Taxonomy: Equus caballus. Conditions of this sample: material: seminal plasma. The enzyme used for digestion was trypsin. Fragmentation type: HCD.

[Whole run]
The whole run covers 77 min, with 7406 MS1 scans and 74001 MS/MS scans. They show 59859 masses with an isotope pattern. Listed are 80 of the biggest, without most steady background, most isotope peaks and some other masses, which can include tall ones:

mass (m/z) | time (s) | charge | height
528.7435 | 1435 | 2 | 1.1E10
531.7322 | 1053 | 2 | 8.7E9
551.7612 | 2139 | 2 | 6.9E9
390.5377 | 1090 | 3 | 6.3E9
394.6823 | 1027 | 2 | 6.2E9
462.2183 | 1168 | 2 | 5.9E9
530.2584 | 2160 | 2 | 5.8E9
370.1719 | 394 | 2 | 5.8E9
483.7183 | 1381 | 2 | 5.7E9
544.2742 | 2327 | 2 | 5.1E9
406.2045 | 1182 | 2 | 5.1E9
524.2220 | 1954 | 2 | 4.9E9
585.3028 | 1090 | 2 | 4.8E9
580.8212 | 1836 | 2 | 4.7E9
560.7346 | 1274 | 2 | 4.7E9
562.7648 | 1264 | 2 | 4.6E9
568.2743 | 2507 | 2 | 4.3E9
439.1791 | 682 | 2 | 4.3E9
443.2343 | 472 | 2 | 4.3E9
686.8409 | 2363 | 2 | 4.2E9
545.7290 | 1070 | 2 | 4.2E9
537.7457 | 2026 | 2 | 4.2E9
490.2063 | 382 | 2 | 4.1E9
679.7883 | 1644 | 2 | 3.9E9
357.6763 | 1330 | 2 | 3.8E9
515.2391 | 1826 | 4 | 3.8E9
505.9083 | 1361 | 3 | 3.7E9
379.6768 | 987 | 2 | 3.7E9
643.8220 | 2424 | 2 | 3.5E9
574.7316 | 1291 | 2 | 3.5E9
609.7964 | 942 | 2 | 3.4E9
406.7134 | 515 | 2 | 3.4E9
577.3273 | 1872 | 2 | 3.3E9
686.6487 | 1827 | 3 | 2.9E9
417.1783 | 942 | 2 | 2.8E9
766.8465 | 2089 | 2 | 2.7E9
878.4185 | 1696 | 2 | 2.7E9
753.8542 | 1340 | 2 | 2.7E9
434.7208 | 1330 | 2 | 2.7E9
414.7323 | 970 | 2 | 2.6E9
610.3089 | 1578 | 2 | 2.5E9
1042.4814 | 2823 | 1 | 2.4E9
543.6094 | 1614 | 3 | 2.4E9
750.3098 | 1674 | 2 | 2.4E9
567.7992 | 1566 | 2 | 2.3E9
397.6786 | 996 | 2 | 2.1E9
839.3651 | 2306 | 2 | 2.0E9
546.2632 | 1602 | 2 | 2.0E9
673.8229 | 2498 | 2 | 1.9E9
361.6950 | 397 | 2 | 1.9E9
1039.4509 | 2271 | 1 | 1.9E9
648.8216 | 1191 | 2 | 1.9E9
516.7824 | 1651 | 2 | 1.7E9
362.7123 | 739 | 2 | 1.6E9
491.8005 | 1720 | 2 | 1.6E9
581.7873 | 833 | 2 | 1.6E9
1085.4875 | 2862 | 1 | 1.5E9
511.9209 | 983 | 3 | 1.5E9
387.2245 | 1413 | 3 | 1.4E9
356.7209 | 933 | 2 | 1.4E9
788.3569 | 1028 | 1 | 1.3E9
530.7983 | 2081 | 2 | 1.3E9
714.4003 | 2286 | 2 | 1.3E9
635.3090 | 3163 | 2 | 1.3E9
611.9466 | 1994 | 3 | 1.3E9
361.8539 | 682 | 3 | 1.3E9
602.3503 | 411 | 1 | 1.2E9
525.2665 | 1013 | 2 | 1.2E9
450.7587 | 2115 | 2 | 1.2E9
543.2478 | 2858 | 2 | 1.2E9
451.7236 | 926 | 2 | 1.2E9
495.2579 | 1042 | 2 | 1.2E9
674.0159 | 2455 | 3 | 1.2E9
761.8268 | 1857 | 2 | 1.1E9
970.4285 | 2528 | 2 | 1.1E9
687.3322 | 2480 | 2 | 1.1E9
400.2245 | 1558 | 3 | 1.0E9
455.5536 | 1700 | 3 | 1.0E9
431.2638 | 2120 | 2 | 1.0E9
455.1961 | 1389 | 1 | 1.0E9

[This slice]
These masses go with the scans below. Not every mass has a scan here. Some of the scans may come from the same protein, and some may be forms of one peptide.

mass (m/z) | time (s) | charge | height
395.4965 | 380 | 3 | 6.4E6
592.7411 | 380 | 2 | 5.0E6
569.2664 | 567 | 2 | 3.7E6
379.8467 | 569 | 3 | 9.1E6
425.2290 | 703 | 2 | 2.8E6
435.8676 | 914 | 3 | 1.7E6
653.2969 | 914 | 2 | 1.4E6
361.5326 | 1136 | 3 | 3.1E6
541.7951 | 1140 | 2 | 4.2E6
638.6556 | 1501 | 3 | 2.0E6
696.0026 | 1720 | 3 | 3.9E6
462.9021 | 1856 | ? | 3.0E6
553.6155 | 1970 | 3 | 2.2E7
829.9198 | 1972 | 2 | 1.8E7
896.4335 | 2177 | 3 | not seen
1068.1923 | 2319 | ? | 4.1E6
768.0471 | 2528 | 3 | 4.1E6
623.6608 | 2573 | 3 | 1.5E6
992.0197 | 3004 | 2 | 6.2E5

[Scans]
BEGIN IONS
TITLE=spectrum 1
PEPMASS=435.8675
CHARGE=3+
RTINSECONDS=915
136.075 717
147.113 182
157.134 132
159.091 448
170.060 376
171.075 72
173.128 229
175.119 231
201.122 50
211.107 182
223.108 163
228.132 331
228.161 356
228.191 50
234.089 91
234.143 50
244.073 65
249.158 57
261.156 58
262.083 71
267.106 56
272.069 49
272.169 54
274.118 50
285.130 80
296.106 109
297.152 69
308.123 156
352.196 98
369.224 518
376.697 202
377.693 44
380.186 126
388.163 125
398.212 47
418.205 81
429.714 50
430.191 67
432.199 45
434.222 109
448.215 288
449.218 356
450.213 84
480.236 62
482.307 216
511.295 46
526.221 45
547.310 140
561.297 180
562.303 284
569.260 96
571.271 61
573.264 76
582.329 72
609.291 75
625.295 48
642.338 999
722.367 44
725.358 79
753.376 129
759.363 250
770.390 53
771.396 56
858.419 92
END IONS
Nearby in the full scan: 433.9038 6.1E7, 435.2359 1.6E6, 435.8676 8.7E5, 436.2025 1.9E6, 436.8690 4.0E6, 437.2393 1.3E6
Peak labels: 147.11 is y1 +K; 234.14 is y2 +S; 434.22 is y4 +EA; 571.27 is y5 +H; 759.36 is y7 +ST; 380.19 is y7++; 858.42 is y8 +V; 429.71 is y8++; 480.24 is y9++ +T; 430.19 is precursor-NH3+++; 159.09 is imm. W
Assignment: WC[Carbamidomethyl]TVSTHEASK
Confidence: 0.90
Runners-up: none in contention
From: a variant or close relative of Serotransferrin (TF, P27425)

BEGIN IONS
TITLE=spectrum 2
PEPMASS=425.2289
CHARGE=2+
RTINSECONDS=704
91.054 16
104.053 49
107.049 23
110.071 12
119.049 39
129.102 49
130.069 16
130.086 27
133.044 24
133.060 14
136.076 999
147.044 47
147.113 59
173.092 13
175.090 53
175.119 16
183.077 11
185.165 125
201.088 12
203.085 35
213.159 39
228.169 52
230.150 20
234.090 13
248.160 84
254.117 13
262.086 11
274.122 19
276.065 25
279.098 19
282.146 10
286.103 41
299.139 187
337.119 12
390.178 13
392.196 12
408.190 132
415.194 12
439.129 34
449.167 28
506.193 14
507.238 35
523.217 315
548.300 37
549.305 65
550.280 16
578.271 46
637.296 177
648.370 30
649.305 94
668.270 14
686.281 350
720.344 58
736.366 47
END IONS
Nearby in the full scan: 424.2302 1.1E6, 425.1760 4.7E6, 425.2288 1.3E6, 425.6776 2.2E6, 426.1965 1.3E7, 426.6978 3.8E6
Peak labels: 147.11 is y1 +K; 392.20 is y4 +GGM; 637.30 is y7 +SSA; 736.37 is y8 +V; 213.16 is b2 +IV; 129.10 is y1-H2O; 130.09 is y1-NH3; 185.17 is a2; 104.05 is imm. M
Assignment: IVSSAGGMK
Confidence: 0.90
Runners-up: none in contention
From: Lysozyme B (LYZB, A0A077SA08)
Another precursor seems to contribute: MAAASMNR/2 at m/z 426.20, with 175.12 is y1; 203.09 is b2; 274.12 is b3; 507.24 is y4; 578.27 is y5; 649.31 is y6; 720.34 is y7

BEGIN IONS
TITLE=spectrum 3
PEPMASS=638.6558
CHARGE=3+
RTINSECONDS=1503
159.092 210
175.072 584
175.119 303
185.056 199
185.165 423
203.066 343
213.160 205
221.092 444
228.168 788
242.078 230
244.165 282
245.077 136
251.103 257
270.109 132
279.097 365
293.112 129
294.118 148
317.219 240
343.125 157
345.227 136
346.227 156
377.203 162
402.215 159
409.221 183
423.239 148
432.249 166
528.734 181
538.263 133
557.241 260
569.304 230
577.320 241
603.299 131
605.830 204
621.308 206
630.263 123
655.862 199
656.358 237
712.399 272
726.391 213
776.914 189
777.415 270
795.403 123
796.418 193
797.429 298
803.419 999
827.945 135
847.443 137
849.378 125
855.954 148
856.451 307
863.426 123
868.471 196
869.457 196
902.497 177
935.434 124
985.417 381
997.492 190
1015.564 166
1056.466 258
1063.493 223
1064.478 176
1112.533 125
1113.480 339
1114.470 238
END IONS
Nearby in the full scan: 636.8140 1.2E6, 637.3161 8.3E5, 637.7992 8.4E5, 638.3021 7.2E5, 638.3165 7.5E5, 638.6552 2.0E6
Peak labels: 317.22 is y3 +GLK; 432.25 is y4 +D; 569.30 is y5 +H; 803.42 is y7 +PH; 402.22 is y7++; 902.50 is y8 +V; 1015.56 is y9 +L; 655.86 is y12++ +TGH; 712.40 is y13++ +L; 776.91 is y14++ +E; 855.95 is y16++ +GT; 203.07 is b2 +DS; 847.44 is y16-NH3++; 185.06 is b2-H2O; 242.08 is b3-H2O; 343.13 is b4-H2O; 175.07 is a2; 409.22 is LTGH internal; 656.36 is y12++ M+1; 777.42 is y14++ M+1; 856.45 is y16++ M+1
Assignment: DSGTELTGHLVPHHDGLK picked at isotope +1
Confidence: 0.99
Runners-up: none in contention
From: Cadherin EGF LAG seven-pass G-type receptor 2 (CELSR2, A0A3Q2L357)

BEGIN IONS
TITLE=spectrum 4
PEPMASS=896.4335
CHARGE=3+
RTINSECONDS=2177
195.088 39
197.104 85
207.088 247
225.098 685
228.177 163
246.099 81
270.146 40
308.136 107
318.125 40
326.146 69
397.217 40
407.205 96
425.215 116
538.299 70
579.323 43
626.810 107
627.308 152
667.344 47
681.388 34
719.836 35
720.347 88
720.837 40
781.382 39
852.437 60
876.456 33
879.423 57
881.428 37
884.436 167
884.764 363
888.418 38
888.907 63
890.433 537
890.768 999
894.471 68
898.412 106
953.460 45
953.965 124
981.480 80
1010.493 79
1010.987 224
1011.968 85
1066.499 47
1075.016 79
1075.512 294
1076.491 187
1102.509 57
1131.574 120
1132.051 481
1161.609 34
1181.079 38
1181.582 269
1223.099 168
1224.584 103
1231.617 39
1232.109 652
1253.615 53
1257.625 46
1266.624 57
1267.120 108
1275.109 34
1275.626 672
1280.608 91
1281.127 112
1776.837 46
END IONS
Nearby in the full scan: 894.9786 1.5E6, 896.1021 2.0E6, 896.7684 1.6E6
Peak labels: 852.44 is y6; 981.48 is y7 +E; 626.81 is y9++ +RD; 719.84 is y11++ +AD; 953.97 is y15++; 1010.99 is y16++ +N; 1075.51 is y17++ +E; 1132.05 is y18++ +L; 1181.58 is y19++ +V; 1232.11 is y20++ +T; 1275.63 is y21++ +S; 225.10 is b2 +HS; 326.15 is b3 +T; 425.22 is b4 +V; 538.30 is b5 +L; 667.34 is b6 +E; 781.38 is b7 +N; 894.47 is b8 +L; 318.13 is y2-NH3; 888.42 is y14-H2O++; 888.91 is y14-NH3++; 1066.50 is y17-H2O++; 1223.10 is y20-H2O++; 1266.62 is y21-H2O++; 1267.12 is y21-NH3++; 207.09 is b2-H2O; 308.14 is b3-H2O; 407.21 is b4-H2O; 876.46 is b8-H2O; 1231.62 is b11-H2O; 197.10 is a2; 397.22 is a4; 890.43 is precursor-H2O+++; 890.77 is precursor-NH3+++; 627.31 is y9++ M+1
Assignment: HSTVLENLPQ[Deamidated]EADRDEYQLLC[Carbamidomethyl]R
Confidence: 0.85
Runners-up: none in contention
From: Serotransferrin (TF, P27425)

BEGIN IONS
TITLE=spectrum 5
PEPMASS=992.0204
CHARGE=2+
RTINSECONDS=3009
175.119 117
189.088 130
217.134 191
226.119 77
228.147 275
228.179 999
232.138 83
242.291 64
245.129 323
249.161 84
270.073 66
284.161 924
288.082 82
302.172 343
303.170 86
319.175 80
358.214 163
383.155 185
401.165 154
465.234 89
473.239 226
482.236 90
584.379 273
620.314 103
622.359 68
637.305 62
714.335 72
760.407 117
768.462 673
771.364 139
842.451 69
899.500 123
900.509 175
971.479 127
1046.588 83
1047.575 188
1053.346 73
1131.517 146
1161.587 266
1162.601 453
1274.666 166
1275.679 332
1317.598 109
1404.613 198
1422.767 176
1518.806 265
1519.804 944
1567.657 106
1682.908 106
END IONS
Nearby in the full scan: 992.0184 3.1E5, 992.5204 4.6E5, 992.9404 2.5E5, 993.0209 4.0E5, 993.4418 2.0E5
Peak labels: 584.38 is y5; 768.46 is y7 +PS; 899.50 is y8 +M; 1046.59 is y9 +F; 1161.59 is y10 +D; 1274.67 is y11 +L; 1518.81 is y13 +PF; 189.09 is b2 +TS; 302.17 is b3 +I; 465.23 is b4 +Y; 284.16 is b3-H2O; 358.21 is PFL internal; 473.24 is PFLD internal; 622.36 is PSPQLV internal
Assignment: TSIYPFLDFMPSPQLVK
Confidence: 0.99
Runners-up: none in contention
From: Biotinidase (BTD, A0A9L0S9N2)

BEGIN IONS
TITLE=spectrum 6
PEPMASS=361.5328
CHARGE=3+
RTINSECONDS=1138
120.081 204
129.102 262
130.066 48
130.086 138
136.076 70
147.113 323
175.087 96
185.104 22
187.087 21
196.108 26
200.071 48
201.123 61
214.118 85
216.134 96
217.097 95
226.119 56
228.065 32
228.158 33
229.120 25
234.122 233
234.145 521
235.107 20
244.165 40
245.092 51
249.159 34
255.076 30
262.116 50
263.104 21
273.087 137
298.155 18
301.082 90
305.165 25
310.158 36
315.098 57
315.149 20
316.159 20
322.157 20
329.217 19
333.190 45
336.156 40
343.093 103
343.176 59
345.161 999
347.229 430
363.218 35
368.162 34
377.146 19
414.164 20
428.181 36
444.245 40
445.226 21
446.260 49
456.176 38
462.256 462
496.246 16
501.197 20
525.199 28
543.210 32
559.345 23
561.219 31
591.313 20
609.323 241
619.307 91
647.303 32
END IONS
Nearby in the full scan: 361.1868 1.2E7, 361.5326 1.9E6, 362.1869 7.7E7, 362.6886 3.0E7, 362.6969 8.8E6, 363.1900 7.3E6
Peak labels: 147.11 is y1 +K; 244.17 is y2 +P; 363.22 is y6++; 129.10 is y1-H2O; 130.09 is y1-NH3; 496.25 is b4-H2O
Assignment: EDIRPEVPK
Confidence: 0.90
Runners-up: none in contention
From: Serotransferrin (TF, P27425)

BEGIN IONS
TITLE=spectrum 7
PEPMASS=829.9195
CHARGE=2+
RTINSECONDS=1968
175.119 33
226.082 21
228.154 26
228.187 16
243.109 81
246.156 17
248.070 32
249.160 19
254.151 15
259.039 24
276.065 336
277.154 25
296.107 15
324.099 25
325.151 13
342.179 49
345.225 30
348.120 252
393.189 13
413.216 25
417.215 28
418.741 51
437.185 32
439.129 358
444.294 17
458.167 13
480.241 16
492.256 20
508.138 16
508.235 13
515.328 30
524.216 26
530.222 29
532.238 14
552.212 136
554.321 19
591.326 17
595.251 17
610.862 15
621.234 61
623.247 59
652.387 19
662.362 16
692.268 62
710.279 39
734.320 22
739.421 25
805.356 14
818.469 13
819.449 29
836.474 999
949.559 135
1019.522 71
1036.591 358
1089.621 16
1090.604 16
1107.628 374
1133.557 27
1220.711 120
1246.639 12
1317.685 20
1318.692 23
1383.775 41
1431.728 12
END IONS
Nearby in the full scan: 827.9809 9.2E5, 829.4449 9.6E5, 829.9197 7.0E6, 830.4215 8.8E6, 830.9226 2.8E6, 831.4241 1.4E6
Peak labels: 175.12 is y1 +R; 246.16 is y2 +A; 345.23 is y3 +V; 444.29 is y4 +V; 515.33 is y5 +A; 652.39 is y6 +H; 739.42 is y7 +S; 836.47 is y8 +P; 418.74 is y8++; 949.56 is y9 +I; 1036.59 is y10 +S; 1107.63 is y11 +A; 554.32 is y11++; 1220.71 is y12 +L; 610.86 is y12++; 1383.78 is y13 +Y; 276.07 is b2 +DC[Carbamidomethyl]; 439.13 is b3 +Y; 552.21 is b4 +L; 623.25 is b5 +A; 710.28 is b6 +S; 818.47 is y8-H2O; 819.45 is y8-NH3; 1089.62 is y11-H2O; 1090.60 is y11-NH3; 692.27 is b6-H2O; 805.36 is b7-H2O; 248.07 is a2; 524.22 is a4; 595.25 is a5; 249.16 is YL-CO internal; 277.15 is YL internal; 296.11 is C[Carbamidomethyl]Y-CO internal; 324.10 is C[Carbamidomethyl]Y internal; 393.19 is PSHA internal; 437.19 is C[Carbamidomethyl]YL internal; 492.26 is PSHAV internal; 591.33 is PSHAVV internal
Assignment: DC[Carbamidomethyl]YLASIPSHAVVAR
Confidence: 0.99
Runners-up: none in contention
From: Serotransferrin (TF, P27425)

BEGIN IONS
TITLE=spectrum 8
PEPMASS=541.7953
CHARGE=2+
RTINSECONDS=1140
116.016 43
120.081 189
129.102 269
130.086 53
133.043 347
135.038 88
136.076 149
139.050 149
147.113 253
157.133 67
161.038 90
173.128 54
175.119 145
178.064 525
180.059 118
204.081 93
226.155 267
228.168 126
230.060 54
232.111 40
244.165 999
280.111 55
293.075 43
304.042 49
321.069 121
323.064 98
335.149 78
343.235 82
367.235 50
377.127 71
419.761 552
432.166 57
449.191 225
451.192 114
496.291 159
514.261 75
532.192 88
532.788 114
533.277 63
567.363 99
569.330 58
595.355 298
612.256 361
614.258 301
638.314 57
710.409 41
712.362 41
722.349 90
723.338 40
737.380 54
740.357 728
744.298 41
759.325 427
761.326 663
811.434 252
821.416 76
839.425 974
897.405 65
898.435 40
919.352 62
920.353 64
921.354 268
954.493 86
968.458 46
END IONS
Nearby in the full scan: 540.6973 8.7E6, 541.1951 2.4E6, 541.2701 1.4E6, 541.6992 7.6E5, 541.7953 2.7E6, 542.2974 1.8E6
Peak labels: 147.11 is y1 +K; 244.17 is y2 +P; 343.24 is y3 +V; 569.33 is y5 +PE; 419.76 is y7++ +IR; 514.26 is b4; 740.36 is b6 +PE; 839.43 is b7 +V; 129.10 is y1-H2O; 130.09 is y1-NH3; 226.16 is y2-H2O; 722.35 is b6-H2O; 821.42 is b7-H2O; 712.36 is a6; 811.43 is a7; 532.79 is precursor-H2O++; 533.28 is precursor-NH3++; 496.29 is IRPE internal
Assignment: EDIRPEVPK
Confidence: 0.99
Runners-up: none in contention
From: Serotransferrin (TF, P27425)

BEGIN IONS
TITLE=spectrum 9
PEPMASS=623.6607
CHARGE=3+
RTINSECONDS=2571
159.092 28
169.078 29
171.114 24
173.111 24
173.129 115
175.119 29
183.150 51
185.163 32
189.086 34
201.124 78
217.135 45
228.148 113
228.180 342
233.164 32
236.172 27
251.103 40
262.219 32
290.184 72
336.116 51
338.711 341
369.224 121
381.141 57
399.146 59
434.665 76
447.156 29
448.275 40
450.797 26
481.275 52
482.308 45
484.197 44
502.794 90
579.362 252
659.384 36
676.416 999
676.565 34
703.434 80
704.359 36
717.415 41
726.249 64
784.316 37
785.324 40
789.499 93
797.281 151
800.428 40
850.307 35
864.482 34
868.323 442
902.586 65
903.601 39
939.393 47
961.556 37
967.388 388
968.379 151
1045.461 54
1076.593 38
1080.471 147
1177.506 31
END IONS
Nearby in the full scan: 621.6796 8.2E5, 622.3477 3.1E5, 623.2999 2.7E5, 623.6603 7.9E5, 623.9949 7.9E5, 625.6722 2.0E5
Peak labels: 175.12 is y1 +R; 369.22 is y3 +PP; 482.31 is y4 +L; 579.36 is y5 +P; 290.18 is y5++; 676.42 is y6 +P; 338.71 is y6++; 789.50 is y7 +L; 902.59 is y8 +L; 726.25 is b6; 797.28 is b7 +A; 399.15 is b7++; 868.32 is b8 +A; 434.67 is b8++; 967.39 is b9 +V; 484.20 is b9++; 1080.47 is b10 +L; 659.38 is y6-NH3; 800.43 is y15-NH3++; 850.31 is b8-H2O; 939.39 is a9; 171.11 is AV internal; 159.09 is imm. W
Assignment: DHGDWDAAVLLPPLPPR
Confidence: 0.99
Runners-up: none in contention
From: Cellular repressor of E1A stimulateds 1 (CREG1, F6XUV6)

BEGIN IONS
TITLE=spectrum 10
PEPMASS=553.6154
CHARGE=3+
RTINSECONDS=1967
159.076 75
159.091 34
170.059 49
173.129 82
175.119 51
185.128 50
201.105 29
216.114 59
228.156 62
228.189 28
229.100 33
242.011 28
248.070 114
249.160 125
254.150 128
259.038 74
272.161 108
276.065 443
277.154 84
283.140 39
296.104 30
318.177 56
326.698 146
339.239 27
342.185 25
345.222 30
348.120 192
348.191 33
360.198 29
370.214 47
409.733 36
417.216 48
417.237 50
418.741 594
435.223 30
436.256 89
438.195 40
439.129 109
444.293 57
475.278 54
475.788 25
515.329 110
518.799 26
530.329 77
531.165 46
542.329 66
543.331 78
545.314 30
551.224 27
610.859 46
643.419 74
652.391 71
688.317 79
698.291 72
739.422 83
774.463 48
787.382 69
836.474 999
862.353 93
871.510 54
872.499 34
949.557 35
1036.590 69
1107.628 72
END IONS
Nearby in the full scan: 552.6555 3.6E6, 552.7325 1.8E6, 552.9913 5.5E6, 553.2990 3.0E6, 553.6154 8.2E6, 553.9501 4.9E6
The same neutral mass as scan 7, at another charge and at about the same time. The peaks in common include that scan's y6, y7, y8, y8++, y9, y10, y11 and y12++.
Peak labels: 175.12 is y1 +R; 345.22 is y3 +VA; 444.29 is y4 +V; 515.33 is y5 +A; 652.39 is y6 +H; 326.70 is y6++; 739.42 is y7 +S; 370.21 is y7++; 836.47 is y8 +P; 418.74 is y8++; 949.56 is y9 +I; 475.28 is y9++; 1036.59 is y10 +S; 518.80 is y10++; 1107.63 is y11 +A; 610.86 is y12++ +L; 276.07 is b2 +DC[Carbamidomethyl]; 439.13 is b3 +Y; 409.73 is y8-H2O++; 545.31 is y11-H2O++; 248.07 is a2; 159.08 is AS internal; 185.13 is LA internal; 249.16 is YL-CO internal; 254.15 is LAS-H2O internal; 272.16 is LAS internal; 277.15 is YL internal; 348.19 is YLA internal; 435.22 is YLAS internal
Assignment: DC[Carbamidomethyl]YLASIPSHAVVAR
Confidence: 0.99
Runners-up: none in contention
From: Serotransferrin (TF, P27425)

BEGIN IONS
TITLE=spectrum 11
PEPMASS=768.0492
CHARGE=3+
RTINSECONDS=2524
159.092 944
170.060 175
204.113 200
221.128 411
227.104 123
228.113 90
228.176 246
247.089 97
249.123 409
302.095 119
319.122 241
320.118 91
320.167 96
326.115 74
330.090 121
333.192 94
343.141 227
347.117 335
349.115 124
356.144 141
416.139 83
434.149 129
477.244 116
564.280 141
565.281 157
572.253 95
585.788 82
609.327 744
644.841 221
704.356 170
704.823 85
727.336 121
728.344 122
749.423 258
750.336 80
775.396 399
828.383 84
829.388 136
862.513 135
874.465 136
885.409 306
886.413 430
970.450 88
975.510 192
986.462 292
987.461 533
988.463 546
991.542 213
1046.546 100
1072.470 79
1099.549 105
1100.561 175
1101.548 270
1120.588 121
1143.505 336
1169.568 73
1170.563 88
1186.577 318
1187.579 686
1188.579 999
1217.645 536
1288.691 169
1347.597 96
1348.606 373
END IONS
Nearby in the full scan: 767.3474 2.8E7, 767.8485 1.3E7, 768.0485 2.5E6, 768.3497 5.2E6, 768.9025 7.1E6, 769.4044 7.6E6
Peak labels: 704.36 is y6; 775.40 is y7 +A; 874.47 is y8 +V; 975.51 is y9 +T; 1046.55 is y10 +A; 1072.47 is b9; 1143.51 is b10 +A; 572.25 is b10++; 970.45 is b18-H2O++; 159.09 is imm. W
Assignment: FVAHVC[Carbamidomethyl]DWGALATVATEEAVR
Confidence: 0.90
Runners-up: none in contention
From: Cellular repressor of E1A stimulateds 1 (CREG1, F6XUV6)
Another precursor seems to contribute: WC[Carbamidomethyl]SLTGTYSGSWK/2 at m/z 766.85, with 333.19 is y2; 347.12 is b2; 434.15 is b3; 477.24 is y4; 564.28 is y5; 828.38 is y7; 885.41 is y8; 986.46 is y9; 1099.55 is y10; 1186.58 is y11

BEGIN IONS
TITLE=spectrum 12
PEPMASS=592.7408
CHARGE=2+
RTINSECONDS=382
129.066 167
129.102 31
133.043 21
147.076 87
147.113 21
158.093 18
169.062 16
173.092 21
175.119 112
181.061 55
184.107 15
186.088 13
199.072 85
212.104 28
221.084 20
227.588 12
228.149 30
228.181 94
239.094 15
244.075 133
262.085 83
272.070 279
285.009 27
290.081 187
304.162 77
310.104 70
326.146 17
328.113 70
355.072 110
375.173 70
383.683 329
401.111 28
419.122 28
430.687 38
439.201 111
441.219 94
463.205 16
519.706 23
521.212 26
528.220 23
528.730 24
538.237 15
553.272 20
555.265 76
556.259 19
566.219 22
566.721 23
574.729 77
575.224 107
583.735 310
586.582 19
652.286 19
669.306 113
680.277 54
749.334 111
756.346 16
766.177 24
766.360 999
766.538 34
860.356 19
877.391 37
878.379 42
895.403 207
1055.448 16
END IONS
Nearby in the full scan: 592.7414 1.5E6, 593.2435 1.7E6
Peak labels: 175.12 is y1 +R; 304.16 is y2 +E; 441.22 is y3 +H; 555.27 is y4 +N; 669.31 is y5 +N; 766.36 is y6 +P; 383.68 is y6++; 895.40 is y7 +E; 528.22 is y8++ +C[Carbamidomethyl]; 290.08 is b2 +EC[Carbamidomethyl]; 419.12 is b3 +E; 158.09 is y1-NH3; 538.24 is y4-NH3; 652.29 is y5-NH3; 749.33 is y6-NH3; 375.17 is y6-NH3++; 877.39 is y7-H2O; 878.38 is y7-NH3; 439.20 is y7-H2O++; 519.71 is y8-NH3++; 272.07 is b2-H2O; 401.11 is b3-H2O; 262.09 is a2; 583.74 is precursor-H2O++; 184.11 is PN-CO internal; 212.10 is PN internal; 326.15 is PNN internal; 463.21 is PNNH internal; 133.04 is imm. C(cam)
Assignment: EC[Carbamidomethyl]EPNNHER
Confidence: 0.99
Runners-up: none in contention
From: Serotransferrin (TF, P27425)

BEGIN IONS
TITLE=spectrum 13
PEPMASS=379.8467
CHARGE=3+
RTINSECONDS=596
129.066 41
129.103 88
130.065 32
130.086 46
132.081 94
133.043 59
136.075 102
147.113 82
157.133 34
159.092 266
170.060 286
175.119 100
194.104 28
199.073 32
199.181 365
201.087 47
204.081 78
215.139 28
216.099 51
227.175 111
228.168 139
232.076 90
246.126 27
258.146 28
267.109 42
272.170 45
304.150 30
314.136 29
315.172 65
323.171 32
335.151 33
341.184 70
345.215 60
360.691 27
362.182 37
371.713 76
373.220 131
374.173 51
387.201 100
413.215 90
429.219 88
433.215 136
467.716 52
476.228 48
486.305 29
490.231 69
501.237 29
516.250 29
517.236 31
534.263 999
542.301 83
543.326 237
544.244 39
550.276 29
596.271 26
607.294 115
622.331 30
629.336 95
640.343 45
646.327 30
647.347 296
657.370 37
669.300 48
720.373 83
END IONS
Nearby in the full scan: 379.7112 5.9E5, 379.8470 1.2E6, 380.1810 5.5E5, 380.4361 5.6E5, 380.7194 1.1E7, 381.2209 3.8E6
Peak labels: 147.11 is y1 +K; 413.22 is y3 +HE; 550.28 is y4 +H; 607.29 is y5 +G; 304.15 is y5++; 720.37 is y6 +I; 360.69 is y6++; 476.23 is y8++ +C[Carbamidomethyl]A; 129.10 is y1-H2O; 130.09 is y1-NH3; 258.15 is y2-H2O; 387.20 is y7-H2O++; 467.72 is y8-NH3++; 374.17 is precursor-NH3+++; 133.04 is imm. C(cam); 159.09 is imm. W
Assignment: WC[Carbamidomethyl]AIGHHEK
Confidence: 0.99
Runners-up: none in contention
From: Serotransferrin (TF, P27425)
Another precursor seems to contribute: TNGITPR/2 at m/z 379.71, with 175.12 is y1; 216.10 is b2; 272.17 is y2; 373.22 is y3; 486.31 is y4; 543.33 is y5; 657.37 is y6

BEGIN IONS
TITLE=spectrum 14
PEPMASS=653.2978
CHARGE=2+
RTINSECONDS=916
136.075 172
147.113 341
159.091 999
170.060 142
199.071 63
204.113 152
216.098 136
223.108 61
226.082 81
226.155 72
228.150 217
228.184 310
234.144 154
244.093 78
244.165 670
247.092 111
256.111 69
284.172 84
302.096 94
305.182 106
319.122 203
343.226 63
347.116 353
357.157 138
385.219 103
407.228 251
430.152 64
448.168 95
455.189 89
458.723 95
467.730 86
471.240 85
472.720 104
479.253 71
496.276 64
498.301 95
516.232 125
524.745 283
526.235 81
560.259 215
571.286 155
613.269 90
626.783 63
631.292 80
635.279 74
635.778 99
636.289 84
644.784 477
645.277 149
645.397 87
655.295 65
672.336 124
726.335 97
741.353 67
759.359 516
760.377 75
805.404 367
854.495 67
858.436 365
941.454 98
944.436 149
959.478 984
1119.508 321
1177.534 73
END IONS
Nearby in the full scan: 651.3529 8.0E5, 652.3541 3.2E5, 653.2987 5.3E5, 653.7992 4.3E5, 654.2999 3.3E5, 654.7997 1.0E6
Same neutral mass as scan 1, in a different charge state and at about the same time. The peaks in common include scan 1's y1, y2, y7 and y8.
Peak labels: 147.11 is y1 +K; 234.14 is y2 +S; 305.18 is y3 +A; 571.29 is y5 +HE; 672.34 is y6 +T; 759.36 is y7 +S; 858.44 is y8 +V; 959.48 is y9 +T; 1119.51 is y10 +C[Carbamidomethyl]; 560.26 is y10++; 347.12 is b2 +WC[Carbamidomethyl]; 448.17 is b3 +T; 655.30 is y6-NH3; 741.35 is y7-H2O; 471.24 is y9-H2O++; 430.15 is b3-H2O; 319.12 is a2; 644.78 is precursor-NH3++; 455.19 is STHE internal; 159.09 is imm. W
Assignment: WC[Carbamidomethyl]TVSTHEASK
Confidence: 0.99
Runners-up: none in contention
From: a variant or close relative of Serotransferrin (TF, P27425)

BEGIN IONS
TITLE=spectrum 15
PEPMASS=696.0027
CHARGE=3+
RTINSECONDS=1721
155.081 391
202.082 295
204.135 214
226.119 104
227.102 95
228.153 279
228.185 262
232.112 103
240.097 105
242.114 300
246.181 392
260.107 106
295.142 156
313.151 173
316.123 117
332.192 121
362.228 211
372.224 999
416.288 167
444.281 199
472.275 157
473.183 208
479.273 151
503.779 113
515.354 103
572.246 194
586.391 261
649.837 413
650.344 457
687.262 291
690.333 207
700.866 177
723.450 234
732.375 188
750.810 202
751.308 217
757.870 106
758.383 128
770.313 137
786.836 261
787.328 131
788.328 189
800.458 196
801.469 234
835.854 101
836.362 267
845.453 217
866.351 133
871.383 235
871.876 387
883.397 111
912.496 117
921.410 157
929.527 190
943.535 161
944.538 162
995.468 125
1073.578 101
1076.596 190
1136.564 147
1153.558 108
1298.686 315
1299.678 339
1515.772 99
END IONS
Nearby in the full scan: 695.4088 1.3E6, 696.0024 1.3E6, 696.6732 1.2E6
Peak labels: 246.18 is y2 +VK; 416.29 is y4 +AV; 515.35 is y5 +V; 586.39 is y6 +A; 723.45 is y7 +H; 362.23 is y7++; 943.54 is y9 +GY; 472.28 is y9++; 1298.69 is y12 +PEE; 649.84 is y12++; 757.87 is y14++ +DT; 155.08 is b2 +PG; 242.11 is b3 +S; 313.15 is b4 +A; 473.18 is b5 +C[Carbamidomethyl]; 572.25 is b6 +V; 788.33 is b8 +DT; 750.81 is b14++; 835.85 is b16++ +AV; 871.38 is b17++ +A; 295.14 is b4-H2O; 770.31 is b8-H2O; 690.33 is precursor-NH3+++; 650.34 is y12++ M+1; 751.31 is b14++ M+1; 871.88 is b17++ M+1; 944.54 is y9 M+1
Assignment: PGSAC[Carbamidomethyl]VDTPEEGYHAVAVVK
Confidence: 0.99
Runners-up: none in contention
From: a variant or close relative of Serotransferrin (TF, P27425)

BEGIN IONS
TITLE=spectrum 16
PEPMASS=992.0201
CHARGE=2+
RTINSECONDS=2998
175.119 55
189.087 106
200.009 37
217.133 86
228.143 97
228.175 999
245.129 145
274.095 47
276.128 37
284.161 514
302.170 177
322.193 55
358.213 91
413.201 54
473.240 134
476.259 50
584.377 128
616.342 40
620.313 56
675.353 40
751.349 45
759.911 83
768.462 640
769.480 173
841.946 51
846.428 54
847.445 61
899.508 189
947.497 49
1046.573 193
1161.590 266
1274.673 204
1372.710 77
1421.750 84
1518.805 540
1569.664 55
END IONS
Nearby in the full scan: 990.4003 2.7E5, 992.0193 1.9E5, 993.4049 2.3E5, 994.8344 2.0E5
The same precursor as scan 5 and at about the same time. Recurring here: that scan's b3, y5, y7, y8, y9, y10, y11 and y13.
Peak labels: 584.38 is y5; 768.46 is y7 +PS; 899.51 is y8 +M; 1046.57 is y9 +F; 1161.59 is y10 +D; 1274.67 is y11 +L; 1421.75 is y12 +F; 1518.81 is y13 +P; 759.91 is y13++; 189.09 is b2 +TS; 302.17 is b3 +I; 284.16 is b3-H2O; 217.13 is PF-CO internal; 245.13 is PF internal; 358.21 is PFL internal; 473.24 is PFLD internal; 620.31 is PFLDF internal; 751.35 is PFLDFM internal
Assignment: TSIYPFLDFMPSPQLVK
Confidence: 0.99
Runners-up: none in contention
From: Biotinidase (BTD, A0A9L0S9N2)

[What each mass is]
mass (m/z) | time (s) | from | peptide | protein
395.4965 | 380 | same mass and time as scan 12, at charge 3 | EC[Carbamidomethyl]EPNNHER | TF
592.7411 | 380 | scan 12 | EC[Carbamidomethyl]EPNNHER | TF
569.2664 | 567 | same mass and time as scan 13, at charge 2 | WC[Carbamidomethyl]AIGHHEK | TF
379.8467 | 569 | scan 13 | WC[Carbamidomethyl]AIGHHEK | TF
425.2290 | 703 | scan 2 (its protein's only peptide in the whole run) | IVSSAGGMK | LYZB (rests on one peptide)
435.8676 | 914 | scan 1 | WC[Carbamidomethyl]TVSTHEASK | a variant or close relative of TF
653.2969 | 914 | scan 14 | WC[Carbamidomethyl]TVSTHEASK | a variant or close relative of TF
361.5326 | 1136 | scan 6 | EDIRPEVPK | TF
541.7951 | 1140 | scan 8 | EDIRPEVPK | TF
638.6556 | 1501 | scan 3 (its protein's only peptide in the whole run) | DSGTELTGHLVPHHDGLK picked at isotope +1 | CELSR2 (rests on one peptide)
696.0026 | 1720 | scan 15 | PGSAC[Carbamidomethyl]VDTPEEGYHAVAVVK | a variant or close relative of TF
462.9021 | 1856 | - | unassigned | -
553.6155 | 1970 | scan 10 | DC[Carbamidomethyl]YLASIPSHAVVAR | TF
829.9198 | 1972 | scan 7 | DC[Carbamidomethyl]YLASIPSHAVVAR | TF
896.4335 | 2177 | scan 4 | HSTVLENLPQ[Deamidated]EADRDEYQLLC[Carbamidomethyl]R | TF
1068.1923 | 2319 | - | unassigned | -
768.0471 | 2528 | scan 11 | FVAHVC[Carbamidomethyl]DWGALATVATEEAVR | CREG1
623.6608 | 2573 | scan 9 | DHGDWDAAVLLPPLPPR | CREG1
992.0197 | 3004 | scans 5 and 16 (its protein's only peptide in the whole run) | TSIYPFLDFMPSPQLVK | BTD (rests on one peptide)

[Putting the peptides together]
- Scans 1, 4, 6, 7, 8, 10, 12, 13, 14 and 15: 7 peptides of Serotransferrin (TF, P27425) or of its close relatives.
- Scans 9 and 11: 2 peptides of Cellular repressor of E1A stimulateds 1 (CREG1, F6XUV6). These scans cover residues 36-52 and 61-81 of its 220 residues.